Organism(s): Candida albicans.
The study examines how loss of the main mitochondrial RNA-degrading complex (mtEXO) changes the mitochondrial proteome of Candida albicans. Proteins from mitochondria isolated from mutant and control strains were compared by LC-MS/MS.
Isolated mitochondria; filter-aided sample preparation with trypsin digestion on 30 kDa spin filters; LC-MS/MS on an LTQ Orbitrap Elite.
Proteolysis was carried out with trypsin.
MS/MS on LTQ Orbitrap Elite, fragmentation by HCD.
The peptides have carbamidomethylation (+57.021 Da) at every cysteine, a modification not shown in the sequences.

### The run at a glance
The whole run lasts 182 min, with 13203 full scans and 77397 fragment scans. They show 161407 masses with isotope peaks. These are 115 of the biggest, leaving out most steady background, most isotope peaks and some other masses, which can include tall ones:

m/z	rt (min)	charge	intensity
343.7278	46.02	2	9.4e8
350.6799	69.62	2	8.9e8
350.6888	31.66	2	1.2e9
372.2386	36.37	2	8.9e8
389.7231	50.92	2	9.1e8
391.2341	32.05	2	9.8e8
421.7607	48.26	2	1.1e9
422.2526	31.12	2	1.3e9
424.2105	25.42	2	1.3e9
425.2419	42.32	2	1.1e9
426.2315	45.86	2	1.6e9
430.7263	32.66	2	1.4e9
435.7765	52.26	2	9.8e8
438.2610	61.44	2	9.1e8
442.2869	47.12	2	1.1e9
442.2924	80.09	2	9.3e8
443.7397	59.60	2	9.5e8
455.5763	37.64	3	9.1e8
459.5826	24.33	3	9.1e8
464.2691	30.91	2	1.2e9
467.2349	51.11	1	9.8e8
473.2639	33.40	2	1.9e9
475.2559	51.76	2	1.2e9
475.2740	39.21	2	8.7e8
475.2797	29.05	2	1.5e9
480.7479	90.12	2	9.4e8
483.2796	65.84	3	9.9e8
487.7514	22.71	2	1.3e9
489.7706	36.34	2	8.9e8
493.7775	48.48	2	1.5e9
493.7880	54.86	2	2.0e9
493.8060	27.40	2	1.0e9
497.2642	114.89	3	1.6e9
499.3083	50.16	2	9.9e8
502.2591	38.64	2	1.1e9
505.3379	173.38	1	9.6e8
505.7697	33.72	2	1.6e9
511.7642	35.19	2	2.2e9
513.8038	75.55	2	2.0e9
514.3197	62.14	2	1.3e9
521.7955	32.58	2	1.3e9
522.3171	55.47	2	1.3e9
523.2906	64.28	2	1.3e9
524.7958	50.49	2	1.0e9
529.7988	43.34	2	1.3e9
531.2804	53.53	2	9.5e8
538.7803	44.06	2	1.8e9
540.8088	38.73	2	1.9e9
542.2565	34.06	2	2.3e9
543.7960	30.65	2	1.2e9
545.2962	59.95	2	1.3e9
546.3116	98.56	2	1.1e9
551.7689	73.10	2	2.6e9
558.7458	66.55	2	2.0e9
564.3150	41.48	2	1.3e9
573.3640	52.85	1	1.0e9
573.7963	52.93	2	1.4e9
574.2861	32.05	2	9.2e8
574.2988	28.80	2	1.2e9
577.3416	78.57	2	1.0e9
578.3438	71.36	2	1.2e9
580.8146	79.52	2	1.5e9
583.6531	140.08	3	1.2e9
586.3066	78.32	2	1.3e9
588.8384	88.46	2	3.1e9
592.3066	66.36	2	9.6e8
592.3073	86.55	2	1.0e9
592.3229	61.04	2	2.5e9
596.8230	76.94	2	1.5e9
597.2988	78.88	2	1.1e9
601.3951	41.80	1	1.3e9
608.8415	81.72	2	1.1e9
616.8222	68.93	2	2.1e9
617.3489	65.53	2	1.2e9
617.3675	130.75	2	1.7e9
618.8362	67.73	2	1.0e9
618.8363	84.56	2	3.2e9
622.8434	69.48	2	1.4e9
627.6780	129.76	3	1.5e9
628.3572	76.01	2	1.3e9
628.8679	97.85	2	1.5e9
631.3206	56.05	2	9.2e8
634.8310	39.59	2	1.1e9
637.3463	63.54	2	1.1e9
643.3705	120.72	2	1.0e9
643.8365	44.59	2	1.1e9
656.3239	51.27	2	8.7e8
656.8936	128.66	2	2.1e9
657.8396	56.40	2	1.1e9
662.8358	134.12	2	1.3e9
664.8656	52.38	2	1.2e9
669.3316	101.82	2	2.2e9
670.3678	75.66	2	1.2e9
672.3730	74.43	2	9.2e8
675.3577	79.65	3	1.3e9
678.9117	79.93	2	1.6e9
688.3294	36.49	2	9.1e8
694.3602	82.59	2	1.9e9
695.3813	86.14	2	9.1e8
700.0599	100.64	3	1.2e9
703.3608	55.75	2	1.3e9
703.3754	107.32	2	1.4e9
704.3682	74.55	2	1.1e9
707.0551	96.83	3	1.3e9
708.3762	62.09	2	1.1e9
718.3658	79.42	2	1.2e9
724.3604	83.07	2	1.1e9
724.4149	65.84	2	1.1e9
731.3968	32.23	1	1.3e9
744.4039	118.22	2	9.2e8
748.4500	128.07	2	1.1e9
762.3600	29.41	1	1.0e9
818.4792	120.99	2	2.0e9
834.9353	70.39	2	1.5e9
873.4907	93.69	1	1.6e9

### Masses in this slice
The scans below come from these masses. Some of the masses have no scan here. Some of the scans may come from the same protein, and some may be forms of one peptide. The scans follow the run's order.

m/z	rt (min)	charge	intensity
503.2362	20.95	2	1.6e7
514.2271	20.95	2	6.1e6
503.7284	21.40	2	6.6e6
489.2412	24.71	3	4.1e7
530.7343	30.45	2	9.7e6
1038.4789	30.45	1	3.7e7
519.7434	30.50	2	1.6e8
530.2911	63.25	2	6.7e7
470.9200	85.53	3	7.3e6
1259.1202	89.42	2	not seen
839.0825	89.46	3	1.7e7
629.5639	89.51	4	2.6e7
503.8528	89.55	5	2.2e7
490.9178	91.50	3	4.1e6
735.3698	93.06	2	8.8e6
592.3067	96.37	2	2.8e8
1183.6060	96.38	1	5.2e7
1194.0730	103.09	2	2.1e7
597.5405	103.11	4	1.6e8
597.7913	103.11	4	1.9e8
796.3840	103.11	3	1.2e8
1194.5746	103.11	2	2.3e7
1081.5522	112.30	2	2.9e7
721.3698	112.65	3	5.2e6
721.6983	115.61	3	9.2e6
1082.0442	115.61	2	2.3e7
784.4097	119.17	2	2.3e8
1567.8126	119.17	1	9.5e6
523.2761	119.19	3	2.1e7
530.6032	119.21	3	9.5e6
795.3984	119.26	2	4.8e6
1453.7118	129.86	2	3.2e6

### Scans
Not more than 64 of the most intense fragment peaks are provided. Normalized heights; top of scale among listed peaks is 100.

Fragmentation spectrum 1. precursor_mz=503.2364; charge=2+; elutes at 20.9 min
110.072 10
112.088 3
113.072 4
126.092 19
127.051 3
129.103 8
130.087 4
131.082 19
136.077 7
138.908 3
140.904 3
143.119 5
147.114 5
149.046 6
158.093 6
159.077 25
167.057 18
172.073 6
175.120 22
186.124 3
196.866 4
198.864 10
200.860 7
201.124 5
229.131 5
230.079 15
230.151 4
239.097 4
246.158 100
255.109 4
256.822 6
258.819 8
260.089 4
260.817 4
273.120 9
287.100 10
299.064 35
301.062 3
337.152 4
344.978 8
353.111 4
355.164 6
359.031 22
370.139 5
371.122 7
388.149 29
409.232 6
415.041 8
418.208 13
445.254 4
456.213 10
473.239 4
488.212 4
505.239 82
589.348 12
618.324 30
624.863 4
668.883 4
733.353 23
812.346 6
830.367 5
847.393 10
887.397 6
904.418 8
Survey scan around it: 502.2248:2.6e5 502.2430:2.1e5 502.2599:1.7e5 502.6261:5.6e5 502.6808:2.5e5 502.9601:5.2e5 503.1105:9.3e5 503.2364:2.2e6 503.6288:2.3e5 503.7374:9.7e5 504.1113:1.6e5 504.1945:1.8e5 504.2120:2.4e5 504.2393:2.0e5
Fragment assignments: 112.088: immonium R-17; 131.082: a2; 158.093: y1-17; 159.077: b2; 172.073: internal GN; 175.120: y1; 201.124: internal IS; 229.131: y2-17; 230.079: internal ND; 246.158: y2; 255.109: b3-18; 260.089: internal SGD; 273.120: b3; 287.100: internal GND; 370.139: b4-18; 371.122: b4-17; 388.149: b4; 418.208: y4; 488.212: y5-17; 505.239: y5; 618.324: y6; 733.353: y7; 830.367: y8-17; 847.393: y8; 887.397: y9-17; 904.418: y9
Possible peptides:
1. TGNDISGDAR	confident

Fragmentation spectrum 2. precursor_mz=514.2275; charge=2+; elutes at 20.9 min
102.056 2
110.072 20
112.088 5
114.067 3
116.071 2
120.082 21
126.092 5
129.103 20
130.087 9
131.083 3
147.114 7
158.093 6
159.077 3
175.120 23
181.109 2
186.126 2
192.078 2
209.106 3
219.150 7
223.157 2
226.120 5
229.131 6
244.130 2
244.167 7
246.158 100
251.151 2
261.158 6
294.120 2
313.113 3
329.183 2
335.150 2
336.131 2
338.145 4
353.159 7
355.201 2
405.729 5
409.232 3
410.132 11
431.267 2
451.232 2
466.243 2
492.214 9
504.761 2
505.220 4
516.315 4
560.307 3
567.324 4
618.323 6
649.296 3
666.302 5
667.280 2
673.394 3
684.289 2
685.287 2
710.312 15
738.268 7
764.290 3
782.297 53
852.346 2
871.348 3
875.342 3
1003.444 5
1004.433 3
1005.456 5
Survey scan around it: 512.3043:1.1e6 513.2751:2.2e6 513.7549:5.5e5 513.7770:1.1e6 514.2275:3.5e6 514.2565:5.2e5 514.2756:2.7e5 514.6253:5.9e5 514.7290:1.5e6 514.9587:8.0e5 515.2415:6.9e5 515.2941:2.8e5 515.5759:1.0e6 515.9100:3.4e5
Fragment assignments: 112.088: immonium R-17; 131.083: a2; 158.093: y1-17; 159.077: b2; 175.120: y1; 229.131: y2-17; 246.158: y2; 410.132: b4; 505.220: precursor-18^2; 618.323: y6; 764.290: b8-18; 782.297: b8; 852.346: y8-17
Possible peptides:
1. TGNDISGDAR with a sodium ion in place of a proton (+21.982 Da); the site is not settled	doubtful

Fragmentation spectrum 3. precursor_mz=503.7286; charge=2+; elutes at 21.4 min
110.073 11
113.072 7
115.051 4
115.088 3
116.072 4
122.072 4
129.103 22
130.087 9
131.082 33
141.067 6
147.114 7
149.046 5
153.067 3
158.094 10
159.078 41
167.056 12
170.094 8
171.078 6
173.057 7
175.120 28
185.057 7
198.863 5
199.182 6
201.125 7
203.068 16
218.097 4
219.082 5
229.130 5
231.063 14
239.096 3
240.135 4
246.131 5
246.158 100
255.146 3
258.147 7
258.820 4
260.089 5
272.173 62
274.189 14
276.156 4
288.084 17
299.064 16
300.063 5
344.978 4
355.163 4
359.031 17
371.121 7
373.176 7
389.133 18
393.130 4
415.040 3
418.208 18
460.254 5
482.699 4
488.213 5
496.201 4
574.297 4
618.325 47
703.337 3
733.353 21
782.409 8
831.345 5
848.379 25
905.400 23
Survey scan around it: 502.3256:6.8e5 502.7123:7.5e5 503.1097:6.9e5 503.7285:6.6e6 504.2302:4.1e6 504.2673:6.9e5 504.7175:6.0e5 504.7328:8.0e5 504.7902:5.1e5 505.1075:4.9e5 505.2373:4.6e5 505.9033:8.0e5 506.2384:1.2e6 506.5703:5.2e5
Relative to scan 1, the neutral mass is about 0.98 Da heavier. The peaks in common include that scan's b2, y1, y2, y4, y6 and y7. Shifted by that mass: that scan's b4 to 389.133, y8 to 848.379, y9 to 905.400.
Fragment assignments: 131.082: a2; 141.067: b2-18; 158.094: y1-17; 159.078: b2; 173.057: internal GN(deam); 175.120: y1; 201.125: internal IS; 203.068: internal N(deam)D-28; 229.130: y2-17; 231.063: internal N(deam)D; 240.135: internal ISG-18; 246.158: y2; 258.147: internal ISG; 260.089: internal SGD; 288.084: internal GN(deam)D; 371.121: b4-18; 373.176: internal DISG; 389.133: b4; 418.208: y4; 488.213: y5-17; 618.325: y6; 733.353: y7; 848.379: y8; 905.400: y9
Possible peptides:
1. TGN(deam)DISGDAR	confident

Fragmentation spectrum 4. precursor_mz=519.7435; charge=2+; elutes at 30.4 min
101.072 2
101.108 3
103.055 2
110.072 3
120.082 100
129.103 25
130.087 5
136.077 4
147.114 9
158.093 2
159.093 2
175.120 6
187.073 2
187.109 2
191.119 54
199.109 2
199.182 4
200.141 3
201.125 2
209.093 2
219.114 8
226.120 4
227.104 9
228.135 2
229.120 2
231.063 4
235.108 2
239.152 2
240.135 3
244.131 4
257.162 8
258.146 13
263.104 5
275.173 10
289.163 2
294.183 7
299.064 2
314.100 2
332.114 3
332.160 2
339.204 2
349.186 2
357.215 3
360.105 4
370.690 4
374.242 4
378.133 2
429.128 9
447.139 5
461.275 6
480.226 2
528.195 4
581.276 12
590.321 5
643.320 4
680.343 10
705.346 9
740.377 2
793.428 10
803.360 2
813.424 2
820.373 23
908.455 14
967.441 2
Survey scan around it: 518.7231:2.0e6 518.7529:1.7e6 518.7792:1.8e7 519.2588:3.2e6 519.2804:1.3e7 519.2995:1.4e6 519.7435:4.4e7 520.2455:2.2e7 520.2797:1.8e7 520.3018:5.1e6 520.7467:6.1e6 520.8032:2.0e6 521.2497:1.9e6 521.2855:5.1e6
Fragment assignments: 101.072: immonium Q; 101.108: immonium K; 120.082: immonium F; 129.103: y1-18; 130.087: y1-17; 147.114: y1; 187.109: internal SV; 191.119: a2; 200.141: internal VQ-28; 219.114: b2; 228.135: internal VQ; 231.063: internal DD; 235.108: internal FD-28; 257.162: y2-18; 258.146: y2-17; 263.104: internal FD; 275.173: y2; 357.215: y3-17; 360.105: internal DDE; 374.242: y3; 378.133: internal FDD; 447.139: internal DDES; 461.275: y4; 590.321: y5; 705.346: y6; 820.373: y7; 967.441: y8
Possible peptides:
1. AFDDESVQK	confident

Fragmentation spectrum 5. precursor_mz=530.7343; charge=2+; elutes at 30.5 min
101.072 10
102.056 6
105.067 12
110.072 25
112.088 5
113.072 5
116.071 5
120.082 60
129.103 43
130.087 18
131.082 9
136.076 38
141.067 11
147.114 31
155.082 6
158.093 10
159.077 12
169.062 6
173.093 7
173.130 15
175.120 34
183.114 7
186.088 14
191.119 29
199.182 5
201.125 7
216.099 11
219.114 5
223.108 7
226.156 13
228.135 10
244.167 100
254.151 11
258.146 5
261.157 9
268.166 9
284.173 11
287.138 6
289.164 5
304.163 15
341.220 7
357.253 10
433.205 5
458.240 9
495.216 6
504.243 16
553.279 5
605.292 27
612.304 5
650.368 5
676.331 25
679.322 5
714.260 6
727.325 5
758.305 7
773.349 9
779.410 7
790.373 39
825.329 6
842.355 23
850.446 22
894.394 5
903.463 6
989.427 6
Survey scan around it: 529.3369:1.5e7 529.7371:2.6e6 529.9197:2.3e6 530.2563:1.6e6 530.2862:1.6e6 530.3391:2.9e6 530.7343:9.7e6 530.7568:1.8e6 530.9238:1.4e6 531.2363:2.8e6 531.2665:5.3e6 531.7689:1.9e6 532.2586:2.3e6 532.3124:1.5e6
Compared with scan 4, this peptide measures about 21.98 Da heavier. The peaks in common include that scan's b2 and y1. Shifted by that mass: that scan's y5 to 612.304, y6 to 727.325, y7 to 842.355, y8 to 989.427.
Fragment assignments: 101.072: immonium Q; 120.082: immonium F; 129.103: y1-18; 130.087: y1-17; 147.114: y1; 191.119: a2; 219.114: b2; 258.146: y2-17; 495.216: y8^2; 612.304: y5; 727.325: y6; 825.329: y7-17; 842.355: y7; 989.427: y8
Possible peptides:
1. AFDDESVQK + a sodium ion in place of a proton (+21.982 Da) (site open)	fairly confident

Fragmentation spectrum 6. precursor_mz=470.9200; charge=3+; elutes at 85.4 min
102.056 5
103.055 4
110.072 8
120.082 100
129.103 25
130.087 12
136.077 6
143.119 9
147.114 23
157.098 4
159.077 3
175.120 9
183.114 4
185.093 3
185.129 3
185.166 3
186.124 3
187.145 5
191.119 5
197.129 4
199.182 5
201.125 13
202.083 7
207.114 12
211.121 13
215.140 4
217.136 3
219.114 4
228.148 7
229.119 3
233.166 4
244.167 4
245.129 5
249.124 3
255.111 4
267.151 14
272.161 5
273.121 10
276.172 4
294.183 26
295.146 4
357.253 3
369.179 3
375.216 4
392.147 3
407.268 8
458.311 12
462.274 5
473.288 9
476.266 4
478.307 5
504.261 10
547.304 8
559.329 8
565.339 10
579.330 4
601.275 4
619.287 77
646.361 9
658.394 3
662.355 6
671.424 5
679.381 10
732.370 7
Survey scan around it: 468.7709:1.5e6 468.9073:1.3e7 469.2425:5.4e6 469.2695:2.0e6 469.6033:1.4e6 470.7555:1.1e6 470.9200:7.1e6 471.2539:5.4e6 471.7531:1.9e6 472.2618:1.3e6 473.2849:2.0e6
Fragment assignments: 102.056: immonium E; 120.082: immonium F; 129.103: y1-18; 130.087: y1-17; 147.114: y1; 159.077: internal SA; 185.129: internal AL; 201.125: internal DI-28; 202.083: internal NS; 211.121: b2-17; 228.148: b2; 229.119: internal DI; 255.111: internal NSA-18; 272.161: internal SAL; 273.121: internal NSA; 276.172: y2-18; 294.183: y2; 375.216: b3; 392.147: internal FED; 407.268: y3; 476.266: a4; 478.307: y4; 504.261: b4; 565.339: y5; 601.275: b5-18; 619.287: b5; 662.355: y6-17; 679.381: y6; 732.370: b6
Possible peptides:
1. ARFEDINSALFK	confident

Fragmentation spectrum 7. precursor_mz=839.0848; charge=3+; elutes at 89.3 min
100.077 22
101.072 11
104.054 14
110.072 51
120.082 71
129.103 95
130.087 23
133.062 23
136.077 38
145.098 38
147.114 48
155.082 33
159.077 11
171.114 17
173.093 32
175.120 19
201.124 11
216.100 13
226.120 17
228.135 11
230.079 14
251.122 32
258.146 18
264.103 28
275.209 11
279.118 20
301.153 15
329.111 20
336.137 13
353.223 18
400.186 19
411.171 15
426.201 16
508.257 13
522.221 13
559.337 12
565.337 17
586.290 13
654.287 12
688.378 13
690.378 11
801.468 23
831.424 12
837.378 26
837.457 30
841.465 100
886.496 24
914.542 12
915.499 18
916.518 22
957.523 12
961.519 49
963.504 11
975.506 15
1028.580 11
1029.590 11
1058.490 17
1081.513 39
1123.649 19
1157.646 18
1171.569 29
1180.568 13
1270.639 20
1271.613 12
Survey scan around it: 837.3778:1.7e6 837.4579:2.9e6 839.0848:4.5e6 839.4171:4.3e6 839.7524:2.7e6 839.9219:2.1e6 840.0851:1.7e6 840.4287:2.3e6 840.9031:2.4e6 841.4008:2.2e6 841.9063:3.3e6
Fragment assignments: 101.072: immonium Q; 110.072: immonium H; 120.082: immonium F; 129.103: y1-18; 130.087: y1-17; 145.098: a2; 147.114: y1; 155.082: b2-18; 173.093: b2; 226.120: b3-18; 228.135: internal LGG; 275.209: y2; 301.153: b4; 559.337: y4; 654.287: b7; 688.378: y5; 801.468: y6; 914.542: y7; 1028.580: y8; 1029.590: y8 M+1
Possible peptides:
1. ATAGDTHLGGQDFDTNLLEHFKK	fairly confident

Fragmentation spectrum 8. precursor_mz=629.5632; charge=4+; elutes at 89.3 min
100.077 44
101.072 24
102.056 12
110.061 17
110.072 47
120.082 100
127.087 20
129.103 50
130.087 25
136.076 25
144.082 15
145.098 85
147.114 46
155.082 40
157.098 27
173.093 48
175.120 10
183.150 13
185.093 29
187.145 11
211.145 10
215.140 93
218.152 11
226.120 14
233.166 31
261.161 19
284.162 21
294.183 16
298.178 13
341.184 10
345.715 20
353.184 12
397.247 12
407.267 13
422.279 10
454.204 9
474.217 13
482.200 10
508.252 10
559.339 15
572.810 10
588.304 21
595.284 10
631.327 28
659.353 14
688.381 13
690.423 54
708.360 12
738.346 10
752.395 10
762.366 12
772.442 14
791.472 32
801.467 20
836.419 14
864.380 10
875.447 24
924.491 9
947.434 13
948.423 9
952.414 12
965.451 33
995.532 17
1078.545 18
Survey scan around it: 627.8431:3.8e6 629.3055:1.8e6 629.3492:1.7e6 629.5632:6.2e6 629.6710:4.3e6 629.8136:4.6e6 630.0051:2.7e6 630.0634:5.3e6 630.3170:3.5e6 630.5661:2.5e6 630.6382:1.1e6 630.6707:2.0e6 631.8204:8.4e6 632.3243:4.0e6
The same neutral mass as scan 7, at another charge and at about the same time. Shared peaks include scan 7's b2, y1, y4, y5 and y6.
Fragment assignments: 101.072: immonium Q; 102.056: immonium E; 110.072: immonium H; 120.082: immonium F; 129.103: y1-18; 130.087: y1-17; 145.098: a2; 147.114: y1; 155.082: b2-18; 173.093: b2; 226.120: b3-18; 422.279: y3; 559.339: y4; 688.381: y5; 801.467: y6
Possible peptides:
1. ATAGDTHLGGQDFDTNLLEHFKK	fairly confident
Probably mixed in: QEHLTEGSTLTPSVIFK/3 at m/z 629.67, with 294.183: y2; 407.267: y3; 508.252: b4; 690.423: y6; 738.346: b6; 791.472: y7

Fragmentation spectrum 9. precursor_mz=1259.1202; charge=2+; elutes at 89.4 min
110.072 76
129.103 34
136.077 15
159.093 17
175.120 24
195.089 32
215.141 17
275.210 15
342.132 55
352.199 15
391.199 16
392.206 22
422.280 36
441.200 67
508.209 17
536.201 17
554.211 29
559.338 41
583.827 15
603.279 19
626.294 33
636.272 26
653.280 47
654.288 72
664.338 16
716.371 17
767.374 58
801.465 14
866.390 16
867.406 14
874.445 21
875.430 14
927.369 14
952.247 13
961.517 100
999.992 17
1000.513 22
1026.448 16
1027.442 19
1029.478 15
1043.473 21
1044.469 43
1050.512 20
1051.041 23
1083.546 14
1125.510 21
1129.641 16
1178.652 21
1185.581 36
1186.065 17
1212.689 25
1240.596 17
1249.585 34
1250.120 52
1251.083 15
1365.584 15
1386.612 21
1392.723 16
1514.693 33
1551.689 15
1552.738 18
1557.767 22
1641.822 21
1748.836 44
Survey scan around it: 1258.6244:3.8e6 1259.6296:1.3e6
Fragment assignments: 110.072: immonium H; 129.103: y1-18; 275.210: y2; 352.199: internal THL; 422.280: y3; 559.338: y4; 626.294: a7; 636.272: b7-18; 654.288: b7; 767.374: b8; 801.465: y6; 999.992: y17^2; 1129.641: y9; 1249.585: precursor-17^2; 1386.612: b14; 1748.836: y15
Possible peptides:
1. ATAGDTHLGGQDFDTNLLEHFKK as its M+2 isotope	tentative
2. ATAGDTHLGGQDFDTN(deam)LLEHFKK as its M+1 isotope	doubtful
3. ATAGDTHLGGQ(deam)DFDTNLLEHFKK as its M+1 isotope	doubtful
Deamidation and a 13C precursor both add about 1 Da.

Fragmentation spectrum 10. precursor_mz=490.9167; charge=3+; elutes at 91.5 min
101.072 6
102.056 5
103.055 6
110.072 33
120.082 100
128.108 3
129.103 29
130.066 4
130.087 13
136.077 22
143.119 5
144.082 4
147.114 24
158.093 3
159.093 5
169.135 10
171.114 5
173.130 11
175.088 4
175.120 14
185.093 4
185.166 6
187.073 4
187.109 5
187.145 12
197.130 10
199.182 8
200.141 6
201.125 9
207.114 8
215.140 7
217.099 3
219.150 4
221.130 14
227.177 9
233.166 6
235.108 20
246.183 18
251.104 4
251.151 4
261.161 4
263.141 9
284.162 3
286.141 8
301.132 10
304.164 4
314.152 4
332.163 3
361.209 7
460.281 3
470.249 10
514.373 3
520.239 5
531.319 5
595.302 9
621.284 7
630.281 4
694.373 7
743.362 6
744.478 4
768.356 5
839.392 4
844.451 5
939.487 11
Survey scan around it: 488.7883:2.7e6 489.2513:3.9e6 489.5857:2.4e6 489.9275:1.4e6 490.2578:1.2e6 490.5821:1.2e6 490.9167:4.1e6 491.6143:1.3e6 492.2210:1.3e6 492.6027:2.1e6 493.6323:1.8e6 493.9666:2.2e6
Fragment assignments: 102.056: immonium E; 120.082: immonium F; 158.093: y1-17; 173.130: a2; 175.120: y1; 201.125: b2; 286.141: internal TPS; 304.164: y2; 314.152: internal PSF-18; 332.163: internal PSF; 520.239: y4; 621.284: y5; 768.356: y6; 839.392: y7
Possible peptides:
1. VTPSFVAFTSEER as its M+1 isotope	fairly confident

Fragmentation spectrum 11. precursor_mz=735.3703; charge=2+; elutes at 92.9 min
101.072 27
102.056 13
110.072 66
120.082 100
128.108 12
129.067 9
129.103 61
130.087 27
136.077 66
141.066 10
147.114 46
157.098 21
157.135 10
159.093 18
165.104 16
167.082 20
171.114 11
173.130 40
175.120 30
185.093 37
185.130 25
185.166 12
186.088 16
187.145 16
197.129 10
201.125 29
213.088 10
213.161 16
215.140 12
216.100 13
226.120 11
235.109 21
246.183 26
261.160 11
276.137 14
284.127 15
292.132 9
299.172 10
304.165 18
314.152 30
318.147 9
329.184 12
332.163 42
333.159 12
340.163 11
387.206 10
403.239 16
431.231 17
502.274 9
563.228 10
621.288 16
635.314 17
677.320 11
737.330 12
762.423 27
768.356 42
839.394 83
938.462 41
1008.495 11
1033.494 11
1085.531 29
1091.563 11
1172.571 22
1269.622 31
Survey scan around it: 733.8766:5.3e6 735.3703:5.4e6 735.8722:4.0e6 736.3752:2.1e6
Fragment assignments: 102.056: immonium E; 120.082: immonium F; 173.130: a2; 175.120: y1; 201.125: b2; 304.165: y2; 314.152: internal PSF-18; 332.163: internal PSF; 431.231: internal PSFV; 621.288: y5; 635.314: y11^2; 677.320: y12-17^2; 768.356: y6; 839.394: y7; 938.462: y8; 1085.531: y9; 1172.571: y10; 1269.622: y11
Possible peptides:
1. VTPSFVAFTSEER	confident

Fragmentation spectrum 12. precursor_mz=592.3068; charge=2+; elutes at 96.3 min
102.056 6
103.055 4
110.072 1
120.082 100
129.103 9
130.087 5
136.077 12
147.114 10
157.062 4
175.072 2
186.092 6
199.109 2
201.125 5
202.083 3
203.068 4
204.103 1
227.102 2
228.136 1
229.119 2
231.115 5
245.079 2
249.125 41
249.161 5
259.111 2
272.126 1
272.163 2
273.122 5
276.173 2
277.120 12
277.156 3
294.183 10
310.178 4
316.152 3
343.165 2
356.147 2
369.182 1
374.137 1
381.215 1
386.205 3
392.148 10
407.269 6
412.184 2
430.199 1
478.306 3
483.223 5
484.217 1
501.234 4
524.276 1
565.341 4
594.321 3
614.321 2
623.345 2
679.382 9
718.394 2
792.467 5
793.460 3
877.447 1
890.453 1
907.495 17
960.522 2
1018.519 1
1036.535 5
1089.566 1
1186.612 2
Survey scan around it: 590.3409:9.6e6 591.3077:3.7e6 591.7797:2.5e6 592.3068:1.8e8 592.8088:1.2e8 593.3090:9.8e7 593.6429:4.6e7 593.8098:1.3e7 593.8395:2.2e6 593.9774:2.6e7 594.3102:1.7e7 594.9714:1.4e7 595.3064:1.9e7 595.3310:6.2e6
Against scan 6, this peptide measures about 227.14 Da lighter. Recurring here: scan 6's y1, y2, y3, y4, y5 and y6. Shifted by that mass: scan 6's b4 to 277.120 (b2 here), b5 to 392.148 (b3 here).
Fragment assignments: 102.056: immonium E; 120.082: immonium F; 129.103: y1-18; 130.087: y1-17; 147.114: y1; 201.125: internal DI-28; 202.083: internal NS; 228.136: internal IN; 229.119: internal DI; 245.079: internal ED; 249.125: a2; 259.111: b2-18; 272.163: internal SAL; 273.122: internal NSA; 276.173: y2-18; 277.120: b2; 277.156: y2-17; 294.183: y2; 343.165: internal DIN; 374.137: b3-18; 386.205: internal INSA; 392.148: b3; 407.269: y3; 430.199: internal DINS; 478.306: y4; 565.341: y5; 679.382: y6; 792.467: y7; 907.495: y8; 1018.519: y9-18; 1036.535: y9
Possible peptides:
1. FEDINSALFK	confident

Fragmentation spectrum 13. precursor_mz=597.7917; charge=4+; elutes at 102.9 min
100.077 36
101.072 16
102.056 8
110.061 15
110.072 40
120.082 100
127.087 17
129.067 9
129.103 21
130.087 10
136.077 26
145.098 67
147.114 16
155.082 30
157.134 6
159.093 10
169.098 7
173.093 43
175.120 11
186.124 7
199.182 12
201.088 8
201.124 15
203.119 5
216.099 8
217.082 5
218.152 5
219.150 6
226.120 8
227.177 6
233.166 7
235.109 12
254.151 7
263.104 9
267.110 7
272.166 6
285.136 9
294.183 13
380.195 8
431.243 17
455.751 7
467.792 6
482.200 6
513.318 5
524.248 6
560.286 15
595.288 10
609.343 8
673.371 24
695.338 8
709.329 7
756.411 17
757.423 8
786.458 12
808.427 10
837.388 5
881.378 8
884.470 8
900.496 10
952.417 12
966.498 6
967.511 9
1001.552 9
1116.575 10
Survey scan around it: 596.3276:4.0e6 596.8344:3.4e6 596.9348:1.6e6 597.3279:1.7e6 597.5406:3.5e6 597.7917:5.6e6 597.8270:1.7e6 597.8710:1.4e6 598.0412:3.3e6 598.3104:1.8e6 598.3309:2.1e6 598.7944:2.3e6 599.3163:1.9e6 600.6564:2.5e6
Fragment assignments: 101.072: immonium Q; 102.056: immonium E; 110.072: immonium H; 120.082: immonium F; 129.067: internal AG; 129.103: y1-18; 130.087: y1-17; 145.098: a2; 147.114: y1; 155.082: b2-18; 173.093: b2; 199.182: internal LL-28; 216.099: internal TN; 217.082: internal DT; 226.120: b3-18; 227.177: internal LL; 235.109: internal DF-28; 263.104: internal DF; 267.110: internal EH; 285.136: internal HF; 294.183: y2; 380.195: internal LEH; 431.243: y3; 560.286: y4; 673.371: y5; 786.458: y6; 900.496: y7; 1001.552: y8; 1116.575: y9
Possible peptides:
1. ATAGDTHLGGQDFDTNLLEHFK as its M+1 isotope	fairly confident

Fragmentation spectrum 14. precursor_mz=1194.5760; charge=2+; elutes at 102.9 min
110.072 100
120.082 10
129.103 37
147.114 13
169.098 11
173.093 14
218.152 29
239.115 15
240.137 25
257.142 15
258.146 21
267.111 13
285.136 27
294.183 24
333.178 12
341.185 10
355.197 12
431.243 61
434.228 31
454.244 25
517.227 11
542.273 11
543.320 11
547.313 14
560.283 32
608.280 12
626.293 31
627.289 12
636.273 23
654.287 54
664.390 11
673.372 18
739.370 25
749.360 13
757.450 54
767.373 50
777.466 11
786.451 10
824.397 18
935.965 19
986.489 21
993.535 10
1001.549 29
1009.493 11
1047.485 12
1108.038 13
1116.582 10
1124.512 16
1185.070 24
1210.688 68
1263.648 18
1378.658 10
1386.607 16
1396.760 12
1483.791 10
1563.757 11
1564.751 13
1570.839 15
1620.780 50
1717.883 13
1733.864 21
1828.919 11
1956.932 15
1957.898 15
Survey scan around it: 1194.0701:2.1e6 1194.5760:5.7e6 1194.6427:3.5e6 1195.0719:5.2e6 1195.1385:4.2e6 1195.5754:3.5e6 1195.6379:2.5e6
Fragment assignments: 110.072: immonium H; 120.082: immonium F; 129.103: y1-18; 147.114: y1; 173.093: b2; 239.115: internal TH; 257.142: internal HF-28; 267.111: internal EH; 285.136: internal HF; 294.183: y2; 431.243: y3; 517.227: b6; 542.273: y4-18; 560.283: y4; 626.293: a7; 627.289: b13-18^2; 636.273: b7-18; 654.287: b7; 673.372: y5; 749.360: b8-18; 767.373: b8; 786.451: y6; 824.397: b9; 935.965: y16^2; 986.489: y17^2; 1001.549: y8; 1047.485: b20^2; 1108.038: y20^2; 1116.582: y9; 1124.512: b12; 1185.070: precursor-18^2; 1263.648: y10; 1386.607: b14; 1563.757: y13; 1564.751: y13 M+1; 1620.780: y14; 1733.864: y15
Possible peptides:
1. ATAGDTHLGGQDFDTNLLEHFK as its M+1 isotope	confident

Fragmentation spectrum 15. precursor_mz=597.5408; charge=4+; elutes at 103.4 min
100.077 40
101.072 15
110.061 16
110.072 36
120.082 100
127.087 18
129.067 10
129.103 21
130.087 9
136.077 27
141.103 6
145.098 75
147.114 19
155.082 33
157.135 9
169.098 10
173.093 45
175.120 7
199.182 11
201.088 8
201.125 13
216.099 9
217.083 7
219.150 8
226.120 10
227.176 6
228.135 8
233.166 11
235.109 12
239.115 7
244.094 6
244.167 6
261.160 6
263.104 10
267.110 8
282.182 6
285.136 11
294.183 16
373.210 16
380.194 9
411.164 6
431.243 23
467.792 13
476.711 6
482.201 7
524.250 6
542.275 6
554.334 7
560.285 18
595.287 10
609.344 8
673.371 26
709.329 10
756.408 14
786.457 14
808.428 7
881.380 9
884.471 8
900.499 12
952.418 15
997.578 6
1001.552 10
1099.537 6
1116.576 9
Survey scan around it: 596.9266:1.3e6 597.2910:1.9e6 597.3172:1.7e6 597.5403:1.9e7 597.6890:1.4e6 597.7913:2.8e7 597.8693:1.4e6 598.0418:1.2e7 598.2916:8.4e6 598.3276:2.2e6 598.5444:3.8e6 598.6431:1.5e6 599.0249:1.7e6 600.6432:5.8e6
Compared with scan 8, this peptide measures about 128.09 Da lighter. Shared peaks include that scan's b2 and y1. Shifted by that mass: scan 8's y3 to 294.183 (y2 here), y4 to 431.243 (y3 here), y5 to 560.285 (y4 here), y6 to 673.371 (y5 here).
Fragment assignments: 101.072: immonium Q; 110.072: immonium H; 120.082: immonium F; 129.067: internal AG; 129.103: y1-18; 130.087: y1-17; 145.098: a2; 147.114: y1; 155.082: b2-18; 173.093: b2; 199.182: internal LL-28; 216.099: internal TN; 217.083: internal DT; 226.120: b3-18; 227.176: internal LL; 228.135: internal NL; 235.109: internal DF-28; 239.115: internal TH; 244.094: internal QD; 263.104: internal DF; 267.110: internal EH; 285.136: internal HF; 294.183: y2; 380.194: internal LEH; 411.164: internal GDTH; 431.243: y3; 542.275: y4-18; 560.285: y4; 673.371: y5; 786.457: y6; 900.499: y7; 1001.552: y8; 1116.576: y9
Possible peptides:
1. ATAGDTHLGGQDFDTNLLEHFK	fairly confident

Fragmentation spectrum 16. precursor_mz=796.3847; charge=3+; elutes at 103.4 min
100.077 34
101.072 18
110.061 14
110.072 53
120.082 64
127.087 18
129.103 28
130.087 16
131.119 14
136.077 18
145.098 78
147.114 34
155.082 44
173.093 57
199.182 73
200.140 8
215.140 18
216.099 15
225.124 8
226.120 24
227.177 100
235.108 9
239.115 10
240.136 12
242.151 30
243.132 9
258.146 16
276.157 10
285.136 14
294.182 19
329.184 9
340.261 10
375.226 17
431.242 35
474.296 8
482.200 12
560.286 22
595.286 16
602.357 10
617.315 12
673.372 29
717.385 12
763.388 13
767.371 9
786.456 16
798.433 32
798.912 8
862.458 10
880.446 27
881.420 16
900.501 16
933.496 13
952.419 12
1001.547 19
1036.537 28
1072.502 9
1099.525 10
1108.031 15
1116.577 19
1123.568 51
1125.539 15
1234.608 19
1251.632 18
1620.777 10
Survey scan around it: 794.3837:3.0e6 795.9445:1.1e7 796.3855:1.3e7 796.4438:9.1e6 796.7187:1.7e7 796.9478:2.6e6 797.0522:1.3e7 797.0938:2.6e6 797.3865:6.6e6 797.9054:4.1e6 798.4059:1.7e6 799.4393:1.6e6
The same neutral mass as scan 15, at another charge and at about the same time. The peaks in common include that scan's y2, y3, y4, y5, y6, y7, y8 and y9.
Fragment assignments: 101.072: immonium Q; 110.072: immonium H; 120.082: immonium F; 129.103: y1-18; 130.087: y1-17; 145.098: a2; 147.114: y1; 155.082: b2-18; 173.093: b2; 216.099: internal TN; 226.120: b3-18; 239.115: internal TH; 285.136: internal HF; 294.182: y2; 329.184: internal TNL; 431.242: y3; 560.286: y4; 673.372: y5; 767.371: b8; 786.456: y6; 881.420: b10; 900.501: y7; 1001.547: y8; 1072.502: y19^2; 1099.525: y20-17^2; 1108.031: y20^2; 1116.577: y9; 1620.777: y14
Possible peptides:
1. ATAGDTHLGGQDFDTNLLEHFK	confident
Probably mixed in: LLIQSGVYDQVVEK/2 at m/z 795.94, with 227.177: b2; 276.157: y2; 340.261: b3; 375.226: y3; 474.296: y4; 602.357: y5; 717.385: y6; 880.446: y7; 1036.537: y9; 1123.568: y10; 1251.632: y11

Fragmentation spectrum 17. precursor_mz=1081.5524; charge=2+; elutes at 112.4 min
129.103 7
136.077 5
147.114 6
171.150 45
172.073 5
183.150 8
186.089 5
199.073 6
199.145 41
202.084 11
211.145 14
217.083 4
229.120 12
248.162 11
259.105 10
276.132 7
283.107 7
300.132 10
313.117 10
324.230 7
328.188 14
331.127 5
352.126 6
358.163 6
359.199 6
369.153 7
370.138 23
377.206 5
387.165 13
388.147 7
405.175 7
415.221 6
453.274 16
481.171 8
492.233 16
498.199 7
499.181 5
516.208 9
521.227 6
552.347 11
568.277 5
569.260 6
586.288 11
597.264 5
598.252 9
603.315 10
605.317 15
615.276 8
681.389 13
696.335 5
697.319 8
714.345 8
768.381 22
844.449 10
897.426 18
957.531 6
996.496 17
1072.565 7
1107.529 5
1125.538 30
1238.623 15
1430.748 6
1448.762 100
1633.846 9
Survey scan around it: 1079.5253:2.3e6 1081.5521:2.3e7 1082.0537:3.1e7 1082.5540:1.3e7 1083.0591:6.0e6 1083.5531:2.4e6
Fragment assignments: 129.103: y1-18; 136.077: immonium Y; 147.114: y1; 171.150: a2; 172.073: internal NG; 183.150: internal PL-28; 186.089: internal GQ; 199.073: internal ES-18; 199.145: b2; 202.084: internal SN; 211.145: internal PL; 217.083: internal ES; 229.120: internal VE; 248.162: y2; 259.105: internal SNG; 300.132: internal NGQ; 313.117: internal ESN-18; 324.230: internal PLI; 328.188: b3; 331.127: internal ESN; 358.163: internal EVE; 359.199: y3-18; 377.206: y3; 387.165: internal SNGQ; 388.147: internal ESNG; 415.221: b4; 453.274: internal PLIE; 492.233: y4; 521.227: internal EVEY; 552.347: internal PLIEV; 568.277: b6-18; 569.260: b6-17; 586.288: b6; 605.317: y5; 681.389: internal PLIEVE; 696.335: b7-18; 697.319: b7-17; 714.345: b7; 768.381: y6; 897.426: y7; 996.496: y8; 1107.529: y9-18; 1125.538: y9; 1238.623: y10; 1430.748: y12-18; 1448.762: y12; 1633.846: y14
Possible peptides:
1. VVESNGQPLIEVEYLDETK	confident

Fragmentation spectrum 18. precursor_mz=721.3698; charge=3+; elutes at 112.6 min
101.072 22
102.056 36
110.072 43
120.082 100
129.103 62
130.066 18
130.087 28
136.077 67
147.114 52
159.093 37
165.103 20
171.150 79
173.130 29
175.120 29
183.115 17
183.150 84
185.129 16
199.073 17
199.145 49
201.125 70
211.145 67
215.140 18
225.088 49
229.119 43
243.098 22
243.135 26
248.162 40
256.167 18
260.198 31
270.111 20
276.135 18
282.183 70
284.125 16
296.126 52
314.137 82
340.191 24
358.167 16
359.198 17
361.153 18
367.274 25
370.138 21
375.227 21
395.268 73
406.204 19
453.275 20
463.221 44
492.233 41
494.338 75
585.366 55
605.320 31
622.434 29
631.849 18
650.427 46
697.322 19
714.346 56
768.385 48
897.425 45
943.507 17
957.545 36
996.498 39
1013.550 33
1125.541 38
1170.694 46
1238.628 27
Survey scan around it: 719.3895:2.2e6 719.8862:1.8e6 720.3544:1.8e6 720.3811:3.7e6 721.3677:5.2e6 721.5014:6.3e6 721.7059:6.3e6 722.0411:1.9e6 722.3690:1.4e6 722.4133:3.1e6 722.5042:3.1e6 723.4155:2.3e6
The same neutral mass as scan 17, at another charge and at about the same time. Recurring here: that scan's y2, y4, y5, y6, y7, y8, y9 and y10.
Fragment assignments: 101.072: immonium Q; 102.056: immonium E; 129.103: y1-18; 130.087: y1-17; 136.077: immonium Y; 147.114: y1; 171.150: a2; 199.145: b2; 248.162: y2; 359.198: y3-18; 453.275: internal PLIE; 492.233: y4; 605.320: y5; 697.322: b7-17; 714.346: b7; 768.385: y6; 897.425: y7; 996.498: y8; 1125.541: y9; 1238.628: y10
Possible peptides:
1. VVESNGQPLIEVEYLDETK	confident

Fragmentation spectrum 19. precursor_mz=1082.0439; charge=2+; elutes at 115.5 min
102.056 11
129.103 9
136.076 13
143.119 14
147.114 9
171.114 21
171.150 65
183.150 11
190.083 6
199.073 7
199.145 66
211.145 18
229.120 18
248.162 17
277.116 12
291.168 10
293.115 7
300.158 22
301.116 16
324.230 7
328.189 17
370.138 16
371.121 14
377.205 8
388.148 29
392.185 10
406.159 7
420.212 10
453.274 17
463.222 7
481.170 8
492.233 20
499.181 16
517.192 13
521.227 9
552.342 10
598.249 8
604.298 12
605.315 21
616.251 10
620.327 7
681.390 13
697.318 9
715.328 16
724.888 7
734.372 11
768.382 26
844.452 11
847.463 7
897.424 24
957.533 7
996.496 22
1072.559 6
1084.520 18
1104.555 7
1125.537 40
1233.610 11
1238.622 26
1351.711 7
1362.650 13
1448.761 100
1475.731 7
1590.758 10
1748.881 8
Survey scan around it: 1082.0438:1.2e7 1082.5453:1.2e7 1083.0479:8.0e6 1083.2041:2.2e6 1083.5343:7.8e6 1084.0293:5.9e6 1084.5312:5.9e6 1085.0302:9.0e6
Compared with scan 17, the neutral mass is about 0.98 Da heavier. The peaks in common include scan 17's y4, y5, y6, y7, y8, y9, y10 and y12. Shifted by that mass: that scan's b7 to 715.328.
Fragment assignments: 102.056: immonium E; 129.103: y1-18; 136.076: immonium Y; 147.114: y1; 171.150: a2; 183.150: internal PL-28; 199.145: b2; 211.145: internal PL; 229.120: internal VE; 248.162: y2; 293.115: internal EY; 301.116: internal N(deam)GQ; 324.230: internal PLI; 328.189: b3; 377.205: y3; 388.148: internal SN(deam)GQ; 392.185: internal VEY; 453.274: internal PLIE; 492.233: y4; 521.227: internal EVEY; 552.342: internal PLIEV; 605.315: y5; 681.390: internal PLIEVE; 697.318: b7-18; 715.328: b7; 724.888: y12^2; 768.382: y6; 897.424: y7; 996.496: y8; 1125.537: y9; 1238.622: y10; 1351.711: y11; 1448.761: y12; 1748.881: y15
Possible peptides:
1. VVESN(deam)GQPLIEVEYLDETK	fairly confident

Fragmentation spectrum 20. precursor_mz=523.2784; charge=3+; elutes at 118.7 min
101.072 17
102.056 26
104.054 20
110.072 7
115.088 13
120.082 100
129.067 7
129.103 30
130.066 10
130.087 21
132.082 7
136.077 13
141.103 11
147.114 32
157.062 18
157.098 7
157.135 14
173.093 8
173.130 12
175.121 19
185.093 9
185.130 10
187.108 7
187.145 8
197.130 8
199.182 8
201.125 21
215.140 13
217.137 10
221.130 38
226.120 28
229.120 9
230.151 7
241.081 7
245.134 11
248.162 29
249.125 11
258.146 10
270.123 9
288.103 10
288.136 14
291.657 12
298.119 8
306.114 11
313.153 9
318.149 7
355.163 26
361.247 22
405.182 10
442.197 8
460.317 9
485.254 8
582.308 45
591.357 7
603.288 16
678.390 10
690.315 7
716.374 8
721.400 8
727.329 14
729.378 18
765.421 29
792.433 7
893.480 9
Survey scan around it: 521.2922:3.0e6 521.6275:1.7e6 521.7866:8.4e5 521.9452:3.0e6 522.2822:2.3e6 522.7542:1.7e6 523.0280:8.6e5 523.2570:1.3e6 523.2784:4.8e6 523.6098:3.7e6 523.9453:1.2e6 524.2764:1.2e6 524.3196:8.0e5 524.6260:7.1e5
Fragment assignments: 101.072: immonium Q; 102.056: immonium E; 104.054: immonium M; 120.082: immonium F; 129.103: y1-18; 130.087: y1-17; 147.114: y1; 221.130: a2; 230.151: y2-18; 248.162: y2; 249.125: b2; 288.103: internal SSM-18; 306.114: internal SSM; 313.153: internal SPQ; 318.149: b3-18; 355.163: internal PQE; 361.247: y3; 405.182: internal SSMV; 442.197: internal SPQE; 460.317: y4; 591.357: y5; 678.390: y6; 690.315: b6; 765.421: y7
Possible peptides:
1. TFSPQEISSMVLTK	fairly confident

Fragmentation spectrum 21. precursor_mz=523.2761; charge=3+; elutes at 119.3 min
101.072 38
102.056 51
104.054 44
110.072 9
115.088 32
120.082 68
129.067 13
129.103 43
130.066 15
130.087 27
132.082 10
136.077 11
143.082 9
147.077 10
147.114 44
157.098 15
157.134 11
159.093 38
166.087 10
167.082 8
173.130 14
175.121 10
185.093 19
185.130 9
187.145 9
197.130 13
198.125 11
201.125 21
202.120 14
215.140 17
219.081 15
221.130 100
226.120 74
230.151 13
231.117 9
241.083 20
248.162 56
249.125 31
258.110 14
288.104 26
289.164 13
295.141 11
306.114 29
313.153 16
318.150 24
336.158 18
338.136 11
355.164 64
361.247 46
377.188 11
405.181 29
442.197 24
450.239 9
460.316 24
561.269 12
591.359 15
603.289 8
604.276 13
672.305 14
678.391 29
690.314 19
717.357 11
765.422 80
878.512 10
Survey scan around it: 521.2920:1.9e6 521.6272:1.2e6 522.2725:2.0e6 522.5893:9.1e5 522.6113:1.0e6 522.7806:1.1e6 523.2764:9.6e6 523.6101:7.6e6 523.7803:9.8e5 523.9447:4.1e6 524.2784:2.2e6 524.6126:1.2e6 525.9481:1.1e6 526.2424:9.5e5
Same precursor as scan 20. Shared peaks include scan 20's b6, y1, y2, y3, y4, y5, y6 and y7.
Fragment assignments: 101.072: immonium Q; 102.056: immonium E; 104.054: immonium M; 120.082: immonium F; 129.103: y1-18; 130.087: y1-17; 147.114: y1; 157.098: internal SP-28; 167.082: internal SP-18; 173.130: internal IS-28; 185.093: internal SP; 187.145: internal LT-28; 197.130: internal LT-18; 198.125: internal PQ-28; 201.125: internal IS; 215.140: internal LT; 219.081: internal SM; 221.130: a2; 226.120: internal PQ; 230.151: y2-18; 231.117: b2-18; 248.162: y2; 249.125: b2; 258.110: internal QE; 288.104: internal SSM-18; 295.141: internal SPQ-18; 306.114: internal SSM; 313.153: internal SPQ; 318.150: b3-18; 336.158: b3; 355.164: internal PQE; 361.247: y3; 405.181: internal SSMV; 442.197: internal SPQE; 460.316: y4; 561.269: b5; 591.359: y5; 672.305: b6-18; 678.391: y6; 690.314: b6; 765.422: y7; 878.512: y8
Possible peptides:
1. TFSPQEISSMVLTK	confident

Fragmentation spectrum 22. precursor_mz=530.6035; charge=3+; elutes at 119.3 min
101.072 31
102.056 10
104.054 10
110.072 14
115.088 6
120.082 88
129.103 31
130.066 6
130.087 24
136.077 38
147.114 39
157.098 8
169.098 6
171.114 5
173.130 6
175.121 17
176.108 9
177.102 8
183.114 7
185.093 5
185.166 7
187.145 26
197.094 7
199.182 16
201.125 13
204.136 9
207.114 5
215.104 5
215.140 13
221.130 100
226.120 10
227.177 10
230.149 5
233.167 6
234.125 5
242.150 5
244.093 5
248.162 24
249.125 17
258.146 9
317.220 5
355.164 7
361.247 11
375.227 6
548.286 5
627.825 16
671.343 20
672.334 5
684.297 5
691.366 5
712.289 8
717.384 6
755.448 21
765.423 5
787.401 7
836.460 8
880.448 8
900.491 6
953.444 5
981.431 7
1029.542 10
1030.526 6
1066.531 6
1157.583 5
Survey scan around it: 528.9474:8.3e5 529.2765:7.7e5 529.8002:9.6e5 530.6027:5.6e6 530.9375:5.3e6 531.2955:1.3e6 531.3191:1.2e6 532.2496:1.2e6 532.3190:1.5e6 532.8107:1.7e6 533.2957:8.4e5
Against scan 20, this peptide measures about 21.98 Da heavier. The peaks in common include that scan's b2, y1, y2, y3 and y7. Moved by the same mass: that scan's b6 to 712.289.
Fragment assignments: 101.072: immonium Q; 104.054: immonium M; 120.082: immonium F; 129.103: y1-18; 130.087: y1-17; 147.114: y1; 157.098: internal SP-28; 173.130: internal IS-28; 183.114: internal IS-18; 185.093: internal SP; 187.145: internal LT-28; 201.125: internal IS; 215.140: internal LT; 221.130: a2; 226.120: internal PQ; 230.149: y2-18; 248.162: y2; 249.125: b2; 361.247: y3; 627.825: y11^2; 671.343: y12^2; 684.297: a6; 712.289: b6; 765.423: y7; 981.431: b9-18; 1029.542: y9; 1157.583: y10
Possible peptides:
1. TFSPQEISSMVLTK, carrying a sodium ion in place of a proton (+21.982 Da) at an undetermined site	fairly confident

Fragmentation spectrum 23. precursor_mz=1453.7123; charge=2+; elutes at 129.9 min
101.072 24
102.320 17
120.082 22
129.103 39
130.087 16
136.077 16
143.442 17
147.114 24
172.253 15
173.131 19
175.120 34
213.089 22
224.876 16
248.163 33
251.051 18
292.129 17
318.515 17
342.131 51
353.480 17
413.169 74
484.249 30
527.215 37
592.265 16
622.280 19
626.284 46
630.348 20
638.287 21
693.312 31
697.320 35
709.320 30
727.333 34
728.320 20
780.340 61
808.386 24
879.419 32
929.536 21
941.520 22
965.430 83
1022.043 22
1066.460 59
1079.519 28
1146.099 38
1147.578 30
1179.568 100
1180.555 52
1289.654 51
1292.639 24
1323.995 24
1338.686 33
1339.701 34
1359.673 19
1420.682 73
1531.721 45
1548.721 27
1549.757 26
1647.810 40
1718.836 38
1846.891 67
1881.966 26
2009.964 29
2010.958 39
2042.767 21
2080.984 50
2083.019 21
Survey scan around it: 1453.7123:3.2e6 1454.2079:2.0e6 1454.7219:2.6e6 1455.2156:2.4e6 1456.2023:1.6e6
Fragment assignments: 101.072: immonium Q; 129.103: y1-18; 130.087: y1-17; 136.077: immonium Y; 147.114: y1; 173.131: a2; 213.089: internal PD; 248.163: y2; 292.129: internal AYG; 342.131: internal PDE; 413.169: internal PDEA; 592.265: y5; 638.287: b6-18; 693.312: y6; 709.320: b7-18; 727.333: b7; 780.340: y7; 808.386: b8-18; 879.419: b9-18; 965.430: y9; 1066.460: y10; 1179.568: y11; 1292.639: y12; 1420.682: y14; 1531.721: y15-17; 1548.721: y15; 1647.810: y16; 1718.836: y17; 1846.891: y19; 2009.964: y20; 2010.958: y20 M+1; 2080.984: y21
Possible peptides:
1. SINPDEAVAYGAAVQGAILTGQSTNDDTK	confident

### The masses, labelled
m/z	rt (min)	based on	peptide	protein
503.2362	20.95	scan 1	TGNDISGDAR	SSB1
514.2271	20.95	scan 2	TGNDISGDAR and a sodium ion in place of a proton (+21.982 Da), position not fixed by the fragments (only a guess)	SSB1, if the peptide is right
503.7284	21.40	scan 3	TGN(deam)DISGDAR	SSB1
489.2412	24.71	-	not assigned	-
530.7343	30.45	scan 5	AFDDESVQK with a sodium ion in place of a proton (+21.982 Da); the site is not settled	SSB1
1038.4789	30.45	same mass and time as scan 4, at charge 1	AFDDESVQK	SSB1
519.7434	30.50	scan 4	AFDDESVQK	SSB1
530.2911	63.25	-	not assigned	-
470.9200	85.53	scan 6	ARFEDINSALFK	SSB1
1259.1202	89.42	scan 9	ATAGDTHLGGQDFDTNLLEHFKK as its M+2 isotope (uncertain)	SSB1
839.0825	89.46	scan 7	ATAGDTHLGGQDFDTNLLEHFKK	SSB1
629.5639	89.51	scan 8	ATAGDTHLGGQDFDTNLLEHFKK	SSB1
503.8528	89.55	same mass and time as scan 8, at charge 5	ATAGDTHLGGQDFDTNLLEHFKK	SSB1
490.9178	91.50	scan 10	VTPSFVAFTSEER as its M+1 isotope	SSB1
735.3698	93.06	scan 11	VTPSFVAFTSEER	SSB1
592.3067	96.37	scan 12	FEDINSALFK	SSB1
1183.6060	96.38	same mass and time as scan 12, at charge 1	FEDINSALFK	SSB1
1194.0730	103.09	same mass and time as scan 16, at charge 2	ATAGDTHLGGQDFDTNLLEHFK	SSB1
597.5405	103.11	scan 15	ATAGDTHLGGQDFDTNLLEHFK	SSB1
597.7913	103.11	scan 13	ATAGDTHLGGQDFDTNLLEHFK as its M+1 isotope	SSB1
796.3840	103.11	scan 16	ATAGDTHLGGQDFDTNLLEHFK	SSB1
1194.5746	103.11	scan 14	ATAGDTHLGGQDFDTNLLEHFK as its M+1 isotope	SSB1
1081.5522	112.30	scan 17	VVESNGQPLIEVEYLDETK	SSB1
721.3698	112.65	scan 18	VVESNGQPLIEVEYLDETK	SSB1
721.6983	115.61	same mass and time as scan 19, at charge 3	VVESN(deam)GQPLIEVEYLDETK	SSB1
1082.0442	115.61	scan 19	VVESN(deam)GQPLIEVEYLDETK	SSB1
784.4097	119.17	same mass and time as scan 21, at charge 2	TFSPQEISSMVLTK	SSB1
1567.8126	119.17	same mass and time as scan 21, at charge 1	TFSPQEISSMVLTK	SSB1
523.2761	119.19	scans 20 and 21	TFSPQEISSMVLTK	SSB1
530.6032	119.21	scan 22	TFSPQEISSMVLTK + a sodium ion in place of a proton (+21.982 Da) (site open)	SSB1
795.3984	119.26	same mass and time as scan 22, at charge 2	TFSPQEISSMVLTK + a sodium ion in place of a proton (+21.982 Da) (site open)	SSB1
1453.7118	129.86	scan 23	SINPDEAVAYGAAVQGAILTGQSTNDDTK	SSB1

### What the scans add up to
- Scans 1, 3, 4, 5, 6, 7, 8, 9, 10, 11, 12, 13, 14, 15, 16, 17, 18, 19, 20, 21, 22 and 23: 10 peptides of Hsp70 chaperone Ssb (SSB1, Q5A397). These scans cover residues 39-51, 79-87, 96-128, 224-246, 252-261, 303-314 and 365-393 of its 613 residues. Scan 2 may belong here too.